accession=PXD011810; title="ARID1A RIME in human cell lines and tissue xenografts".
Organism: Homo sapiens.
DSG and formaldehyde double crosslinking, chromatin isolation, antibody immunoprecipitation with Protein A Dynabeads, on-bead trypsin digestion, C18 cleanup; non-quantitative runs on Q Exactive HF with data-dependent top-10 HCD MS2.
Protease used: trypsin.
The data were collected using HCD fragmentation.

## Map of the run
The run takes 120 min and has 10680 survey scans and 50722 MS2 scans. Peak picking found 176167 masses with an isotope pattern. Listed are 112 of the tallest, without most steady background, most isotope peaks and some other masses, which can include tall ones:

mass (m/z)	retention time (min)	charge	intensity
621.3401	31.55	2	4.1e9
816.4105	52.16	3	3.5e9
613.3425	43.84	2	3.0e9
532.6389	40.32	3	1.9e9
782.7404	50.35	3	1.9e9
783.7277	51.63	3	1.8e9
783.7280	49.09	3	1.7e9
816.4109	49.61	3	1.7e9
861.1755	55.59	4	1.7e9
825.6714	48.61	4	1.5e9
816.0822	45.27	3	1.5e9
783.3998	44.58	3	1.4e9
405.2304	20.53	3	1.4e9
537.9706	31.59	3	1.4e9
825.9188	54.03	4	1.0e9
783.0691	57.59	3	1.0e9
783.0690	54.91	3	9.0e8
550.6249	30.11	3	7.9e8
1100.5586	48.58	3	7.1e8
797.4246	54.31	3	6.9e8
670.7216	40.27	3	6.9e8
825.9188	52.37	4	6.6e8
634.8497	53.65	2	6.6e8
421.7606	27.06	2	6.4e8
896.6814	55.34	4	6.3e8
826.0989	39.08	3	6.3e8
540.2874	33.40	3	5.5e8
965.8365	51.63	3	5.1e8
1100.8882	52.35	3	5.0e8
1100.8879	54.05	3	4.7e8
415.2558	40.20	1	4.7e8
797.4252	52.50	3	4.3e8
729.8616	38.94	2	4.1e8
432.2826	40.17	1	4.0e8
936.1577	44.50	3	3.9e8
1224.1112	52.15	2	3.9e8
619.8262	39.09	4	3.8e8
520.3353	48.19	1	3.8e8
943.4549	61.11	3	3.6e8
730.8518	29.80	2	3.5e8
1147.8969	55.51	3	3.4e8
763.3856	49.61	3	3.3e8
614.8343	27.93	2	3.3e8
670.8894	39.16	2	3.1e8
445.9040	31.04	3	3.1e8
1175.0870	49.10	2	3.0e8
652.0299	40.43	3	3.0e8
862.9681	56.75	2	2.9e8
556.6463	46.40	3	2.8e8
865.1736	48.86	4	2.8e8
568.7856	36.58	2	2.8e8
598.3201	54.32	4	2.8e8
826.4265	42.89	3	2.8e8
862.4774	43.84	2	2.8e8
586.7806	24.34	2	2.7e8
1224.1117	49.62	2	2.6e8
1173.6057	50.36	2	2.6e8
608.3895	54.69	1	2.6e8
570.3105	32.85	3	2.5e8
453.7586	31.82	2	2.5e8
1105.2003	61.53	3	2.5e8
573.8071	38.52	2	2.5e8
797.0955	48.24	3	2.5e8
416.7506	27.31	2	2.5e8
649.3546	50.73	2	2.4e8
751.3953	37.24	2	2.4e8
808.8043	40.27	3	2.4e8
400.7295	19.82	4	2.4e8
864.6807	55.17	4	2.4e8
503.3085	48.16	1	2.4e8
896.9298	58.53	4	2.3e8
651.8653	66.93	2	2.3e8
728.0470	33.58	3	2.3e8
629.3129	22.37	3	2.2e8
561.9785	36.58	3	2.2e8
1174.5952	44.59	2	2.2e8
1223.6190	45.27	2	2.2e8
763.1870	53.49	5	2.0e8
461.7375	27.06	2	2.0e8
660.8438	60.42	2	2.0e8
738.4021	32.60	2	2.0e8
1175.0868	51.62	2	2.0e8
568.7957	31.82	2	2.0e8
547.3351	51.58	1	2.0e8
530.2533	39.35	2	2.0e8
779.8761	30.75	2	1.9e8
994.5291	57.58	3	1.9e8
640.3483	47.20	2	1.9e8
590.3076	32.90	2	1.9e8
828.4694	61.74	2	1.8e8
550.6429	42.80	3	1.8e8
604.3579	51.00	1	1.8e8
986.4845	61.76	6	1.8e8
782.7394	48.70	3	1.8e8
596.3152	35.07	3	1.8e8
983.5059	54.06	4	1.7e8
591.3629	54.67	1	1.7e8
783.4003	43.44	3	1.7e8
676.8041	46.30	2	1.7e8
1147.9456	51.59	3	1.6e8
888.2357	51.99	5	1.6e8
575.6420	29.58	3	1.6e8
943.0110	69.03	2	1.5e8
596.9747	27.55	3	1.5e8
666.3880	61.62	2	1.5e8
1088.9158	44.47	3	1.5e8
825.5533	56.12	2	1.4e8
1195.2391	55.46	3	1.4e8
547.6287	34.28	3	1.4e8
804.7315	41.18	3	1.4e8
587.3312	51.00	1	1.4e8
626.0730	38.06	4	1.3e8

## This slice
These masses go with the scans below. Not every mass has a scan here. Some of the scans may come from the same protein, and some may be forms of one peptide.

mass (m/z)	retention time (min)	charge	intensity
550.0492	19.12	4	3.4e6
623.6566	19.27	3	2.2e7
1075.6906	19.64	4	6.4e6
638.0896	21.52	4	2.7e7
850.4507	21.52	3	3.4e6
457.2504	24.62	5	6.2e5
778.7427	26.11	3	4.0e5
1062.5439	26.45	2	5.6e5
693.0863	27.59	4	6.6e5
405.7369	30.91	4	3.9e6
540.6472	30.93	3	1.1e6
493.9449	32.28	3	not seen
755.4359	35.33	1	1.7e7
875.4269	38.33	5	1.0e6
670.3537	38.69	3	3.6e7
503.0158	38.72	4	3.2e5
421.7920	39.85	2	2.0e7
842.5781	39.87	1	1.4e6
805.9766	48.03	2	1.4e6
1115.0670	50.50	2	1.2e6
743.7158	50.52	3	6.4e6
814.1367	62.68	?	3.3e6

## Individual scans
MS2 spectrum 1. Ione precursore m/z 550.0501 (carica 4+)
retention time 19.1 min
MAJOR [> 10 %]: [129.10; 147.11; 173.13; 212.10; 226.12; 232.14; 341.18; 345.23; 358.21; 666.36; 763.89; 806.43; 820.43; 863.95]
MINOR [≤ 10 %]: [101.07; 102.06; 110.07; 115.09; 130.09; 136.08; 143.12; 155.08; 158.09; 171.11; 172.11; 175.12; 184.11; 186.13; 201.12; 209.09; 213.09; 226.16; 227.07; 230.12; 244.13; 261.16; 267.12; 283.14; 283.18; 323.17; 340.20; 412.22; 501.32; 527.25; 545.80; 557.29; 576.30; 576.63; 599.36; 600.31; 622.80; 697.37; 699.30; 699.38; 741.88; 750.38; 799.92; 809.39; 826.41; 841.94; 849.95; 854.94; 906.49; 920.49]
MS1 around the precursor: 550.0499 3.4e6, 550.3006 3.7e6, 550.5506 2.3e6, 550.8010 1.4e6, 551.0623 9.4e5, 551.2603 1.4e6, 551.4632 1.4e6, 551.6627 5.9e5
What it could be:
  TVKRPAEDTDRETVAGIPNK	0.90
Matched peaks: y(1)-H2O 129.10, a(2) 173.13, b(16)(2+) 863.95, y(3) 358.21, y(18)(3+) 666.36, y(14)-H2O(2+) 763.89, internal PN 212.10, y(1) 147.11, y(3)-NH3 341.18, b(5)-NH3(2+) 283.18, y(1)-NH3 130.09, b(17)(2+) 920.49, internal VA-CO 143.12, b(2) 201.12, y(2) 261.16, imm(E) 102.06, b(16)-H2O(2+) 854.94, b(16)(3+) isotope 576.63, y(2)-NH3 244.13, b(14)(2+) 799.92, b(16)(3+) 576.30, y(19)(3+) 699.38, b(13)(2+) 750.38, y(6) 599.36, b(15)(3+) 557.29, internal PN-CO 184.11, precursor-NH3(4+) 545.80, internal VA 171.11, y(3)-H2O 340.20

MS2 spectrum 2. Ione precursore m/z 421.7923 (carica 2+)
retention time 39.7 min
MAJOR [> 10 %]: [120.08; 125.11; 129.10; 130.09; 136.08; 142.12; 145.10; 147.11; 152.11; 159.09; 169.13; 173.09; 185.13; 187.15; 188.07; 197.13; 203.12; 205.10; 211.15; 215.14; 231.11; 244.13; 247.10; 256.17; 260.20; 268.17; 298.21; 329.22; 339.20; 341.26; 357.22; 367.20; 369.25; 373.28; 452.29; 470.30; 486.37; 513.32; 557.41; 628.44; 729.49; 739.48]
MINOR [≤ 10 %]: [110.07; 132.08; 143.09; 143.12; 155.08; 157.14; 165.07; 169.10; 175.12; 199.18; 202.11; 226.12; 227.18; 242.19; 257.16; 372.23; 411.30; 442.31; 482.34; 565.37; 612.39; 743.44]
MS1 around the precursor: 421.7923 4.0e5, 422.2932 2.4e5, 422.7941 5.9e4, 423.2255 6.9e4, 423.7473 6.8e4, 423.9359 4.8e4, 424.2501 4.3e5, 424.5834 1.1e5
What it could be:
  LTAALILK	0.99
Matched peaks: a(2) 187.15, y(6) 628.44, y(7) 729.49, internal AAL 256.17, y(2) 260.20, internal AALI 369.25, b(4) 357.22, b(2) 215.14, b(2)-H2O 197.13, y(1)-H2O 129.10, y(1) 147.11, y(3) 373.28, y(5) 557.41, b(5) 470.30, internal TAA 244.13, y(1)-NH3 130.09, b(4)-H2O 339.20, y(4) 486.37, internal ALI 298.21, b(5)-H2O 452.29, a(4) 329.22, internal TA 173.09, b(3)-H2O 268.17, internal TA-CO 145.10, internal AL 185.13, a(5) 442.31, internal LI 227.18, internal LI-CO 199.18, internal TAA-H2O 226.12, y(2)-H2O 242.19, internal TA-H2O 155.08, internal ALIL 411.30, b(6)-H2O 565.37, internal AL-CO 157.14

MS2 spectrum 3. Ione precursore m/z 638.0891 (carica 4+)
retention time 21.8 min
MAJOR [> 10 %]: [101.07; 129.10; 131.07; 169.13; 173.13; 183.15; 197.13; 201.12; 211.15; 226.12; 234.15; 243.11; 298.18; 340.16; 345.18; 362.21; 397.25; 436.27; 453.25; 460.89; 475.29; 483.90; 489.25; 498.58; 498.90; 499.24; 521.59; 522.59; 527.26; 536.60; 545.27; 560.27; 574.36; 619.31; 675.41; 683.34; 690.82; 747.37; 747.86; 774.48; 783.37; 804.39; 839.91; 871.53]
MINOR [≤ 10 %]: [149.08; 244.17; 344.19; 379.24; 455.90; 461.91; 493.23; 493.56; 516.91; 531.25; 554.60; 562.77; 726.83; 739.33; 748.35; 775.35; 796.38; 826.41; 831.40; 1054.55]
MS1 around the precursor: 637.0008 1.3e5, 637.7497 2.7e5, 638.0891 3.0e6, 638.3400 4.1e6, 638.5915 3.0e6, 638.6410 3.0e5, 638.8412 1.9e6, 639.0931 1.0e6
What it could be:
  IPQNPSPHTHQQQNAPVTVIQSK	0.99
Matched peaks: y(6) 675.41, y(8) 871.53, b(14)(3+) 536.60, y(1)-H2O 129.10, internal PV-CO 169.13, y(4) 475.29, b(14)(2+) 804.39, y(7) 774.48, internal PQ 226.12, y(8)(2+) 436.27, internal PV 197.13, b(13)(2+) 747.37, b(15)(3+) 560.27, b(13)(3+) 498.58, b(15)(2+) 839.91, b(12)(2+) 683.34, y(2) 234.15, internal PVTV 397.25, y(3) 362.21, internal PQN 340.16, internal PVT 298.18, y(5) 574.36, internal VT-CO 173.13, internal VT 201.12, b(4) 453.25, internal QN 243.11, imm(Q) 101.07, y(3)-NH3 345.18, a(2) 183.15, b(11)(2+) 619.31, b(2) 211.15, y(3)-H2O 344.19, b(12)(3+) 455.90, b(15)-NH3(2+) 831.40

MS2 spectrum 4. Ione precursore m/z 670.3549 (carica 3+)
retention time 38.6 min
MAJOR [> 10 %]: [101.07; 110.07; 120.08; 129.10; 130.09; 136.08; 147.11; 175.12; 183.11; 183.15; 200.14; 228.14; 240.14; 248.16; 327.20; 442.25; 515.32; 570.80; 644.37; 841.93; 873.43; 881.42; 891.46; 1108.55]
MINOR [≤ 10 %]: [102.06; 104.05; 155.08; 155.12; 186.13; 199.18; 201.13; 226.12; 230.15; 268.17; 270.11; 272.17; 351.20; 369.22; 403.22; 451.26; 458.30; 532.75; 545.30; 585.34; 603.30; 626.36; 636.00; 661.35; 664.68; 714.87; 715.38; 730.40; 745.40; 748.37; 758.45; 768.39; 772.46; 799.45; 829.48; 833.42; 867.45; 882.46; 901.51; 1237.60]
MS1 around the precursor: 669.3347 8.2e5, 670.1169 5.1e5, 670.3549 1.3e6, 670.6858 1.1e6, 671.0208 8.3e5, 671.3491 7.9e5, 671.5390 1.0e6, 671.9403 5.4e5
What it could be:
  NLVFRDFTDEKEGPITK	0.99
Matched peaks: y(1)-H2O 129.10, a(2) 200.14, y(15)(2+) 891.46, b(2) 228.14, y(2) 248.16, y(1) 147.11, y(6) 644.37, y(5) 515.32, y(14)(2+) 841.93, b(9) 1108.55, imm(F) 120.08, y(1)-NH3 130.09, y(8)-H2O(2+) 442.25, b(3) 327.20, imm(E) 102.06, y(15)-H2O(2+) 882.46, internal GP 155.08, y(6)-H2O 626.36, precursor-NH3(3+) 664.68, b(10) 1237.60, y(7) 772.46, y(2)-H2O 230.15, b(6) 745.40, internal GPIT 369.22, y(4) 458.30, y(8) 901.51, y(8)(2+) 451.26, y(14)-NH3(2+) 833.42, internal GPI 268.17, y(13)(2+) 768.39

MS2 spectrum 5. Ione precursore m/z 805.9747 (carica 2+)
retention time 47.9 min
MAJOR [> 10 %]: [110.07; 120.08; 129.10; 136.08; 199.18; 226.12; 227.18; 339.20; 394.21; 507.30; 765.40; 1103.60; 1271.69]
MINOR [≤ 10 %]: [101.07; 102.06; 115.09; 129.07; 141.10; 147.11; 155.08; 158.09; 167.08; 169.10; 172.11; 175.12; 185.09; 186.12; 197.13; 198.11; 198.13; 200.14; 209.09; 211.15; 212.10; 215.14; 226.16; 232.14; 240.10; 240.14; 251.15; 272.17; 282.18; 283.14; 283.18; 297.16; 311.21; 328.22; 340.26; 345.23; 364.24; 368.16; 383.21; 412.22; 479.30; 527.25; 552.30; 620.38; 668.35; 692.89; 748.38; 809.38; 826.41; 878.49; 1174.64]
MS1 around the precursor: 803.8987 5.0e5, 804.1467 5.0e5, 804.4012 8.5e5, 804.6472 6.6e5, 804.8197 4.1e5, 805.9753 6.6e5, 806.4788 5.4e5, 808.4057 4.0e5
What it could be:
  LILPAPQIPPPNNAR	0.99
Matched peaks: y(7) 765.40, b(2) 227.18, y(10) 1103.60, internal PQI 339.20, y(12) 1271.69, a(2) 199.18, internal PAPQ 394.21, internal PAPQI 507.30, y(10)(2+) 552.30, y(8) 878.49, imm(Q) 101.07, y(6) 668.35, y(1) 175.12, internal LPA 282.18, y(7)(2+) 383.21, y(7)-NH3 748.38, b(3) 340.26, y(1)-NH3 158.09, y(11) 1174.64, y(13)(2+) 692.89, internal APQ 297.16

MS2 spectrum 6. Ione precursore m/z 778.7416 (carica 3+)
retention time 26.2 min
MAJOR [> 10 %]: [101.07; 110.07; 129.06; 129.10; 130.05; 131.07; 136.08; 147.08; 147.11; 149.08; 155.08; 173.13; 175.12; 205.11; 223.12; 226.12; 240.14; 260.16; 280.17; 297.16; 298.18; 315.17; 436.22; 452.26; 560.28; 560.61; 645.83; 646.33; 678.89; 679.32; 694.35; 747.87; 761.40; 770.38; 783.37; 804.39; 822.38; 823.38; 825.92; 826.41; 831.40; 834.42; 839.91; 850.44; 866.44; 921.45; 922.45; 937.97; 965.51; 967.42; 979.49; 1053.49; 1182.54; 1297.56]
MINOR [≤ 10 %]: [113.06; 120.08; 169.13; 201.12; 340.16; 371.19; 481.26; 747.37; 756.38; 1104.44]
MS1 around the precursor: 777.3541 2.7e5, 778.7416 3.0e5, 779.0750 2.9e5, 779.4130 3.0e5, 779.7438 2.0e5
Compared with scan 3, the neutral mass is about 215.12 Da lighter. Shared peaks include that scan's b(13)(2+), b(14)(2+) and b(15)(2+). Moved by the same mass: scan 3's y(3) to 147.08 (y(1) here), y(4) to 260.16 (y(2) here).
What it could be:
  IPQNPSPHTHQQQNAPVTVIQ	0.90
Matched peaks: b(15)(2+) 839.91, y(1) 147.08, y(2) 260.16, internal PVT-H2O 280.17, y(1)-NH3 130.05, b(18)-H2O(2+) 979.49, b(14)(2+) 804.39, b(15)-NH3(2+) 831.40, imm(H) 110.07, imm(Q) 101.07, b(17)(2+) 937.97, b(13)(2+) isotope 747.87, internal PVT 298.18, b(8)(2+) 436.22, internal PQN 340.16, b(13)(2+) 747.37

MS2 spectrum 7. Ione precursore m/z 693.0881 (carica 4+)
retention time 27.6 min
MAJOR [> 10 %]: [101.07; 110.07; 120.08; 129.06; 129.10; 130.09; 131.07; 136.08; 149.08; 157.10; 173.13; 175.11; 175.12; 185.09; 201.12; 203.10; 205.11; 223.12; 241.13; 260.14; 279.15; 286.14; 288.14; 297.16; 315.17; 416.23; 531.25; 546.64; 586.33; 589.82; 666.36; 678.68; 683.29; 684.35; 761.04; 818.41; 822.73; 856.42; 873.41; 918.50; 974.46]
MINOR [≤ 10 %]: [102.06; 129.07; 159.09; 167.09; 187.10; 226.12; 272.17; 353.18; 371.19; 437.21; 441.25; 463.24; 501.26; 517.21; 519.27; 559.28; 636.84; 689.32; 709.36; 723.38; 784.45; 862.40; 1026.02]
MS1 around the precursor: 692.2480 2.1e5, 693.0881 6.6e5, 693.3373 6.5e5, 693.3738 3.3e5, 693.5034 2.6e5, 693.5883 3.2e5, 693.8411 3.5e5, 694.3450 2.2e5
What it could be:
  TTTWNDPRVPSEGPKETPSSAN[Deamidated]GPSR	0.90
Matched peaks: y(20)(3+) 684.35, y(4) 416.23, y(24)(3+) 856.42, y(9) 873.41, a(2) 175.11, b(2) 203.10, y(5) 531.25, y(1) 175.12, b(2)-H2O 185.09, y(23)(3+) 822.73, b(3)-H2O 286.14, y(10) 974.46, internal PRVPSE 666.36, y(20)(2+) 1026.02, internal TWND 517.21, imm(W) 159.09, imm(E) 102.06, y(7) 689.32, y(9)(2+) 437.21

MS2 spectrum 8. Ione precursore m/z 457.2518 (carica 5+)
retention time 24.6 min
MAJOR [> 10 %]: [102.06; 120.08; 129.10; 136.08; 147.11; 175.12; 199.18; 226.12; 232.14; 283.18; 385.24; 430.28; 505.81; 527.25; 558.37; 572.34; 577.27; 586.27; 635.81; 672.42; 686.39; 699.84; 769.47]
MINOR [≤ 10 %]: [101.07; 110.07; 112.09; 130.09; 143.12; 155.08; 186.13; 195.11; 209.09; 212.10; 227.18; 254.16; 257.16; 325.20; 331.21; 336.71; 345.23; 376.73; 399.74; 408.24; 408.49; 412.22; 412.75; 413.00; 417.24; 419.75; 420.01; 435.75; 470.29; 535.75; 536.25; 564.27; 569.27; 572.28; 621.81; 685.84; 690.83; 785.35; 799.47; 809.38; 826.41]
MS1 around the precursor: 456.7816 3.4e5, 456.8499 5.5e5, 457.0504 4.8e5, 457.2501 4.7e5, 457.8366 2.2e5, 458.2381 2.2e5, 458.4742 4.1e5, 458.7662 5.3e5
What it could be:
  RPAEDTDRETVAGIPNKVGVR via the M+2 peak	0.99
Matched peaks: y(7)(2+) 385.24, b(13)(2+) 699.84, y(7) 769.47, b(10)(2+) 586.27, y(1) 175.12, y(4) 430.28, b(10)-H2O(2+) 577.27, y(6) 672.42, y(5) 558.37, imm(E) 102.06, y(10)(2+) 505.81, b(11)(2+) 635.81, y(3) 331.21, b(3) 325.20, y(7)(3+) 257.16, y(6)(2+) 336.71, b(2) 254.16, y(7)-NH3(2+) 376.73, b(13)-H2O(2+) 690.83, y(9)(2+) 470.29, b(5) 569.27, b(7) 785.35, imm(R-NH3) 112.09, b(9)(2+) isotope 536.25, b(9)(2+) 535.75

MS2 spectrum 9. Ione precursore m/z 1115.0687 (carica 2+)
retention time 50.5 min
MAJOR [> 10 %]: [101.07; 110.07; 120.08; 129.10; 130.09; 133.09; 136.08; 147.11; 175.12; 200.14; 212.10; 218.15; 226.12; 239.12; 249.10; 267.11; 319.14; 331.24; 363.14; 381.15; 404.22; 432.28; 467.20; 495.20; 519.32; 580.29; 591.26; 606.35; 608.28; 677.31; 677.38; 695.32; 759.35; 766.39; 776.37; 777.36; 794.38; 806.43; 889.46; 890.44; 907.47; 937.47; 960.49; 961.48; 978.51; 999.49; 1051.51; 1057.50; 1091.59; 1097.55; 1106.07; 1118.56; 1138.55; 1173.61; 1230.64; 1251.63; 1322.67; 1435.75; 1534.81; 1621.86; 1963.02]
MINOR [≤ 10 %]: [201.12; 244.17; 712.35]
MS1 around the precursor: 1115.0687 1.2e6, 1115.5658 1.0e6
What it could be:
  HENNLSVLAISNMEASSTLAK	0.99
Matched peaks: y(1)-H2O 129.10, b(5) 608.28, imm(H) 110.07, b(2) 267.11, y(11) 1138.55, b(9) 978.51, b(8) 907.47, b(10) 1091.59, y(14) 1435.75, y(13) 1322.67, y(2) 218.15, b(7) 794.38, y(16) 1621.86, b(7)-H2O 776.37, y(12) 1251.63, b(4) 495.20, a(5) 580.29, y(1) 147.11, b(6) 695.32, b(2)-H2O 249.10, y(7) 677.38, b(6)-H2O 677.31, a(2) 239.12, precursor-H2O(2+) 1106.07, y(10) 1051.51, y(4) 432.28, y(6) 606.35, b(7)-NH3 777.36, b(3)-H2O 363.14, a(7) 766.39, y(1)-NH3 130.09, b(8)-NH3 890.44, b(5)-NH3 591.26, y(19) 1963.02, y(2)-H2O 200.14, y(3) 331.24, y(8) 806.43, y(9) 937.47, a(4) 467.20, b(3) 381.15, y(5) 519.32, b(9)-NH3 961.48, b(9)-H2O 960.49, b(8)-H2O 889.46, b(13)(2+) 712.35, y(2)-NH3 201.12

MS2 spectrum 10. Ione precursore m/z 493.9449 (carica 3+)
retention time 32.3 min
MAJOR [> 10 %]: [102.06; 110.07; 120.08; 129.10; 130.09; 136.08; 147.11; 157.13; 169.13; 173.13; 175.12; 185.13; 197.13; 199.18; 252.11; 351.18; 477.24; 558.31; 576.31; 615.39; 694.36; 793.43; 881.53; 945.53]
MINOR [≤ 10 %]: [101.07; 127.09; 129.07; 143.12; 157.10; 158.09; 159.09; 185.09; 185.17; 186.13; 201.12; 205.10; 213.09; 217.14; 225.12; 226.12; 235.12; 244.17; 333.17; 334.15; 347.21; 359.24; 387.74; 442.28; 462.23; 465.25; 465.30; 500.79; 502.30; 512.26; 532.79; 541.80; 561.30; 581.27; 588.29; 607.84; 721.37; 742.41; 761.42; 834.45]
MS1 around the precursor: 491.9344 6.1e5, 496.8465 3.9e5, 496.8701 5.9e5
What it could be:
  AIVNHPSAALM[Oxidation]ALR	0.90
Matched peaks: a(2) 157.13, imm(H) 110.07, y(9)-CH4SO 881.53, y(1) 175.12, y(9) 945.53, b(2) 185.13, internal VNH 351.18, y(10)(2+) 541.80, y(4)-CH4SO 442.28, y(10)-H2O(2+) 532.79, y(1)-NH3 158.09, y(3) 359.24

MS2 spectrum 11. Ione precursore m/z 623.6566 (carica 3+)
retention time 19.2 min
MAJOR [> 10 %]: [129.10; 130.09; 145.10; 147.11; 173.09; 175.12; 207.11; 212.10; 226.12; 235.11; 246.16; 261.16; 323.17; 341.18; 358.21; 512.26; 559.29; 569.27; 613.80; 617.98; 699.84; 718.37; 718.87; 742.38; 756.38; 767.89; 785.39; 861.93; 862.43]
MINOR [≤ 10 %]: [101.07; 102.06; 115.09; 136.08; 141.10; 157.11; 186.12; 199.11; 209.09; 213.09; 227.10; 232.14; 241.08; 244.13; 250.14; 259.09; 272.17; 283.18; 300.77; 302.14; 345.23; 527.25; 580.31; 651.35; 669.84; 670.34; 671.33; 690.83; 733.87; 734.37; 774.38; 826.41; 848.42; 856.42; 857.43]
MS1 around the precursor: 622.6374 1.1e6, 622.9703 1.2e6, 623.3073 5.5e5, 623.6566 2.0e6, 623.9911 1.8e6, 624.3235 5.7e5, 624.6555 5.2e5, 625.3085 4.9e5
Against scan 1, this peptide measures about 328.22 Da lighter. Recurring here: that scan's y(1), y(2) and y(3). Shifted by that mass, divided by the ion's charge: that scan's b(16)(2+) to 699.84 (b(13)(2+) here), b(17)(2+) to 756.38 (b(14)(2+) here).
What it could be:
  RPAEDTDRETVAGIPNK	0.90
Matched peaks: y(1)-H2O 129.10, b(13)(2+) 699.84, b(14)(2+) 756.38, y(3) 358.21, b(16)(2+) isotope 862.43, y(1) 147.11, y(3)-NH3 341.18, y(1)-NH3 130.09, b(5) 569.27, y(2) 261.16, b(16)(2+) 861.93, precursor-NH3(3+) 617.98, b(13)-H2O(2+) 690.83, imm(E) 102.06, b(12)(2+) 671.33, y(16)-NH3(2+) 848.42, y(2)-NH3 244.13

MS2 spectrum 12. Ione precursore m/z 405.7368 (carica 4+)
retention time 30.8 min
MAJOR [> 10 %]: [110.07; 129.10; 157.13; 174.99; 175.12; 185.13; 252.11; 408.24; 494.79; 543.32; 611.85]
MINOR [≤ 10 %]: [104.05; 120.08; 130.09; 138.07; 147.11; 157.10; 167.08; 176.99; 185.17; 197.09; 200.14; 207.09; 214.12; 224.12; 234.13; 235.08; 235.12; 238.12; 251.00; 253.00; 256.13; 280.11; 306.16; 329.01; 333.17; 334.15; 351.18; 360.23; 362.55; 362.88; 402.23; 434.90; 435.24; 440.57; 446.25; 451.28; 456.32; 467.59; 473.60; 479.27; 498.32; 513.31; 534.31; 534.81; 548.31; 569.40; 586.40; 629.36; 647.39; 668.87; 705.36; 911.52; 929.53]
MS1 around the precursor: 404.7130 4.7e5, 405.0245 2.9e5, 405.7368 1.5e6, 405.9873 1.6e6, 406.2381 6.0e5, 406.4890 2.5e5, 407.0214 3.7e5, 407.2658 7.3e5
Against scan 10, this peptide measures about 140.11 Da heavier. The peaks in common include that scan's b(2) and y(1). Moved by the same mass, divided by the ion's charge: that scan's y(10)(2+) to 611.85 (y(11)(2+) here).
What it could be:
  AIVNHPSAALMALRR	0.99
Matched peaks: y(10)(2+) 543.32, a(2) 157.13, imm(H) 110.07, y(1) 175.12, y(11)(3+) 408.24, y(9)(2+) 494.79, y(11)(2+) 611.85, internal NH 252.11, b(2) 185.13, internal VNH 351.18, y(10)-NH3(2+) 534.81, y(12)(2+) 668.87, y(13)(3+) 479.27, y(12)(3+) 446.25, internal HP 235.12, internal VN 214.12, internal NH-CO 224.12, y(10)-H2O(2+) 534.31, y(10)(3+) isotope 362.88, y(4)-NH3 498.32, y(5)-NH3 629.36, y(10)(3+) 362.55, y(8)(2+) 451.28, internal PSA-H2O 238.12, imm(M) 104.05, internal PSA 256.13

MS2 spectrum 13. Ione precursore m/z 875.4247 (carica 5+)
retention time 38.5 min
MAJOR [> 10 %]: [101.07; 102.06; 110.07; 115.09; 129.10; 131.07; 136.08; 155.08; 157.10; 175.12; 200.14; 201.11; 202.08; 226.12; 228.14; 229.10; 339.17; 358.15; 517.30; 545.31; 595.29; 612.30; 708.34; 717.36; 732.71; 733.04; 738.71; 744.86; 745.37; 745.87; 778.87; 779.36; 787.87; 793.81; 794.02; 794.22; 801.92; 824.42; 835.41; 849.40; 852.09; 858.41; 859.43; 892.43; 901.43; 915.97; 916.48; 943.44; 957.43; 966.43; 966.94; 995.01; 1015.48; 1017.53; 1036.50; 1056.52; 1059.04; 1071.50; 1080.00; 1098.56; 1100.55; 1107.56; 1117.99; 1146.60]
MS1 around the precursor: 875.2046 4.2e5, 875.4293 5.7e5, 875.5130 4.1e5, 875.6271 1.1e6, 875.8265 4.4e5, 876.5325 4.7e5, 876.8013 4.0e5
What it could be:
  NIPNHKTSNHVGN[Deamidated]GEISPMEPQGTLDITQQDTAKGDQLER via the M+2 peak	0.60
  NIPNHKTSN[Deamidated]HVGNGEISPMEPQGTLDITQQDTAKGDQLER via the M+2 peak	0.10
  NIPN[Deamidated]HKTSNHVGNGEISPMEPQGTLDITQQDTAKGDQLER via the M+2 peak	0.10
  NIPNHKTSNHVGNGEISPMEPQGTLDITQQDTAKGDQLER via the M+3 peak	0.05
Either deamidation, or the instrument picked a heavier isotope.
Matched peaks (top candidate): y(20)(3+) 738.71, y(20)(2+) 1107.56, y(18)(2+) 995.01, y(15)(2+) 859.43, a(2) 200.14, b(17)-NH3(2+) 892.43, internal PQ 226.12, internal VG-CO 129.10, internal PME 358.15, y(6) 717.36, y(13)(2+) isotope 745.87, y(13)(2+) 745.37, y(16)(2+) isotope 916.48, y(14)(2+) 801.92, internal PM 229.10, y(16)(2+) 915.97, y(1) 175.12, b(2) 228.14, y(4) 545.31, imm(H) 110.07, y(20)-H2O(2+) 1098.56, imm(E) 102.06, internal PQGTLD 612.30, imm(Q) 101.07, internal VG 157.10, y(19)(2+) 1059.04, internal SN 202.08, internal PM-CO 201.11

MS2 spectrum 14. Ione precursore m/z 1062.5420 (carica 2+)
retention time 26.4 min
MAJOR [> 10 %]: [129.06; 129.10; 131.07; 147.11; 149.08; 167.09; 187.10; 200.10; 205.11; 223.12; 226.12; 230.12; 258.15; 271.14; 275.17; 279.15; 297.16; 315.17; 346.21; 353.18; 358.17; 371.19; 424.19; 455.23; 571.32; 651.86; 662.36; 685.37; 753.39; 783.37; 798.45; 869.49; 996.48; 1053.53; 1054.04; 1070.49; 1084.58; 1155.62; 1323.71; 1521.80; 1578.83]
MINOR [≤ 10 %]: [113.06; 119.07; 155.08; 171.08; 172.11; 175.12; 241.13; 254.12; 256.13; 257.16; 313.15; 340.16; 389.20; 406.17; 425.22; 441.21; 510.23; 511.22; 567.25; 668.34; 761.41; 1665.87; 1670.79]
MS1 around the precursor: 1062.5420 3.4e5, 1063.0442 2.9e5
What it could be:
  QAASTSGPTPAASQALNPQAQK	0.98
Matched peaks: y(5) 571.32, y(13) 1323.71, y(6) 685.37, internal AAS 230.12, y(10) 1084.58, y(3) 346.21, y(11) 1155.62, internal PQA 297.16, internal PQ 226.12, b(3) 271.14, precursor-NH3(2+) 1054.04, y(1)-H2O 129.10, y(8) 869.49, b(2) 200.10, y(13)(2+) 662.36, y(7) 798.45, y(16) 1578.83, internal GPTP 353.18, y(15) 1521.80, b(4) 358.17, precursor-H2O(2+) 1053.53, y(1) 147.11, y(2)-NH3 258.15, b(9)-H2O 783.37, y(2) 275.17, internal PAASQ 455.23, y(17) 1665.87, y(6)-NH3 668.34, a(2) 172.11, b(4)-H2O 340.16, b(3)-NH3 254.12, internal GP 155.08, internal PQAQ 425.22, y(2)-H2O 257.16, b(5)-H2O 441.21, y(15)(2+) 761.41, internal GPT 256.13

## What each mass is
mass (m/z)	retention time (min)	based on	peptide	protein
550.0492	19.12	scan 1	TVKRPAEDTDRETVAGIPNK	ARID2
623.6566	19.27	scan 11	RPAEDTDRETVAGIPNK	ARID2
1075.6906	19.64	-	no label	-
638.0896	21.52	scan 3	IPQNPSPHTHQQQNAPVTVIQSK	ARID2
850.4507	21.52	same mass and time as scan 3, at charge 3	IPQNPSPHTHQQQNAPVTVIQSK	ARID2
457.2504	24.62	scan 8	RPAEDTDRETVAGIPNKVGVR via the M+2 peak	ARID2
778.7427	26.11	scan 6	IPQNPSPHTHQQQNAPVTVIQ	ARID2
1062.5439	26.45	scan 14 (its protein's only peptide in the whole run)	QAASTSGPTPAASQALNPQAQK	CREBBP (rests on one peptide)
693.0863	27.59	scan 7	TTTWNDPRVPSEGPKETPSSAN[Deamidated]GPSR	BAG3
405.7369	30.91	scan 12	AIVNHPSAALMALRR	ARID2
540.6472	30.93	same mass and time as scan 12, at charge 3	AIVNHPSAALMALRR	ARID2
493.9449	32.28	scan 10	AIVNHPSAALM[Oxidation]ALR	ARID2
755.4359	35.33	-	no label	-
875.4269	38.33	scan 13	NIPNHKTSNHVGN[Deamidated]GEISPMEPQGTLDITQQDTAKGDQLER via the M+2 peak (uncertain)	ARID2
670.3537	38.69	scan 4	NLVFRDFTDEKEGPITK	ARID2
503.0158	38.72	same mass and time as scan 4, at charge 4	NLVFRDFTDEKEGPITK	ARID2
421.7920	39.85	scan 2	LTAALILK	ARID2
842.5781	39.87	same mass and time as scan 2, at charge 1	LTAALILK	ARID2
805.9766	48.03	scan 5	LILPAPQIPPPNNAR	ARID2
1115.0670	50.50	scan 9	HENNLSVLAISNMEASSTLAK	ARID2
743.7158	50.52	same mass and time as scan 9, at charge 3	HENNLSVLAISNMEASSTLAK	ARID2
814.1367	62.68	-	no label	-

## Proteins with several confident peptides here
- Scans 1, 2, 3, 4, 5, 6, 8, 9, 10, 11, 12 and 13: 12 peptides of AT-rich interactive domain-containing protein 2 (ARID2, Q68CP9). These scans cover residues 684-706, 1077-1091, 1375-1414, 1514-1537, 1732-1746, 1750-1766, 1770-1777 and 1793-1813 of its 1835 residues.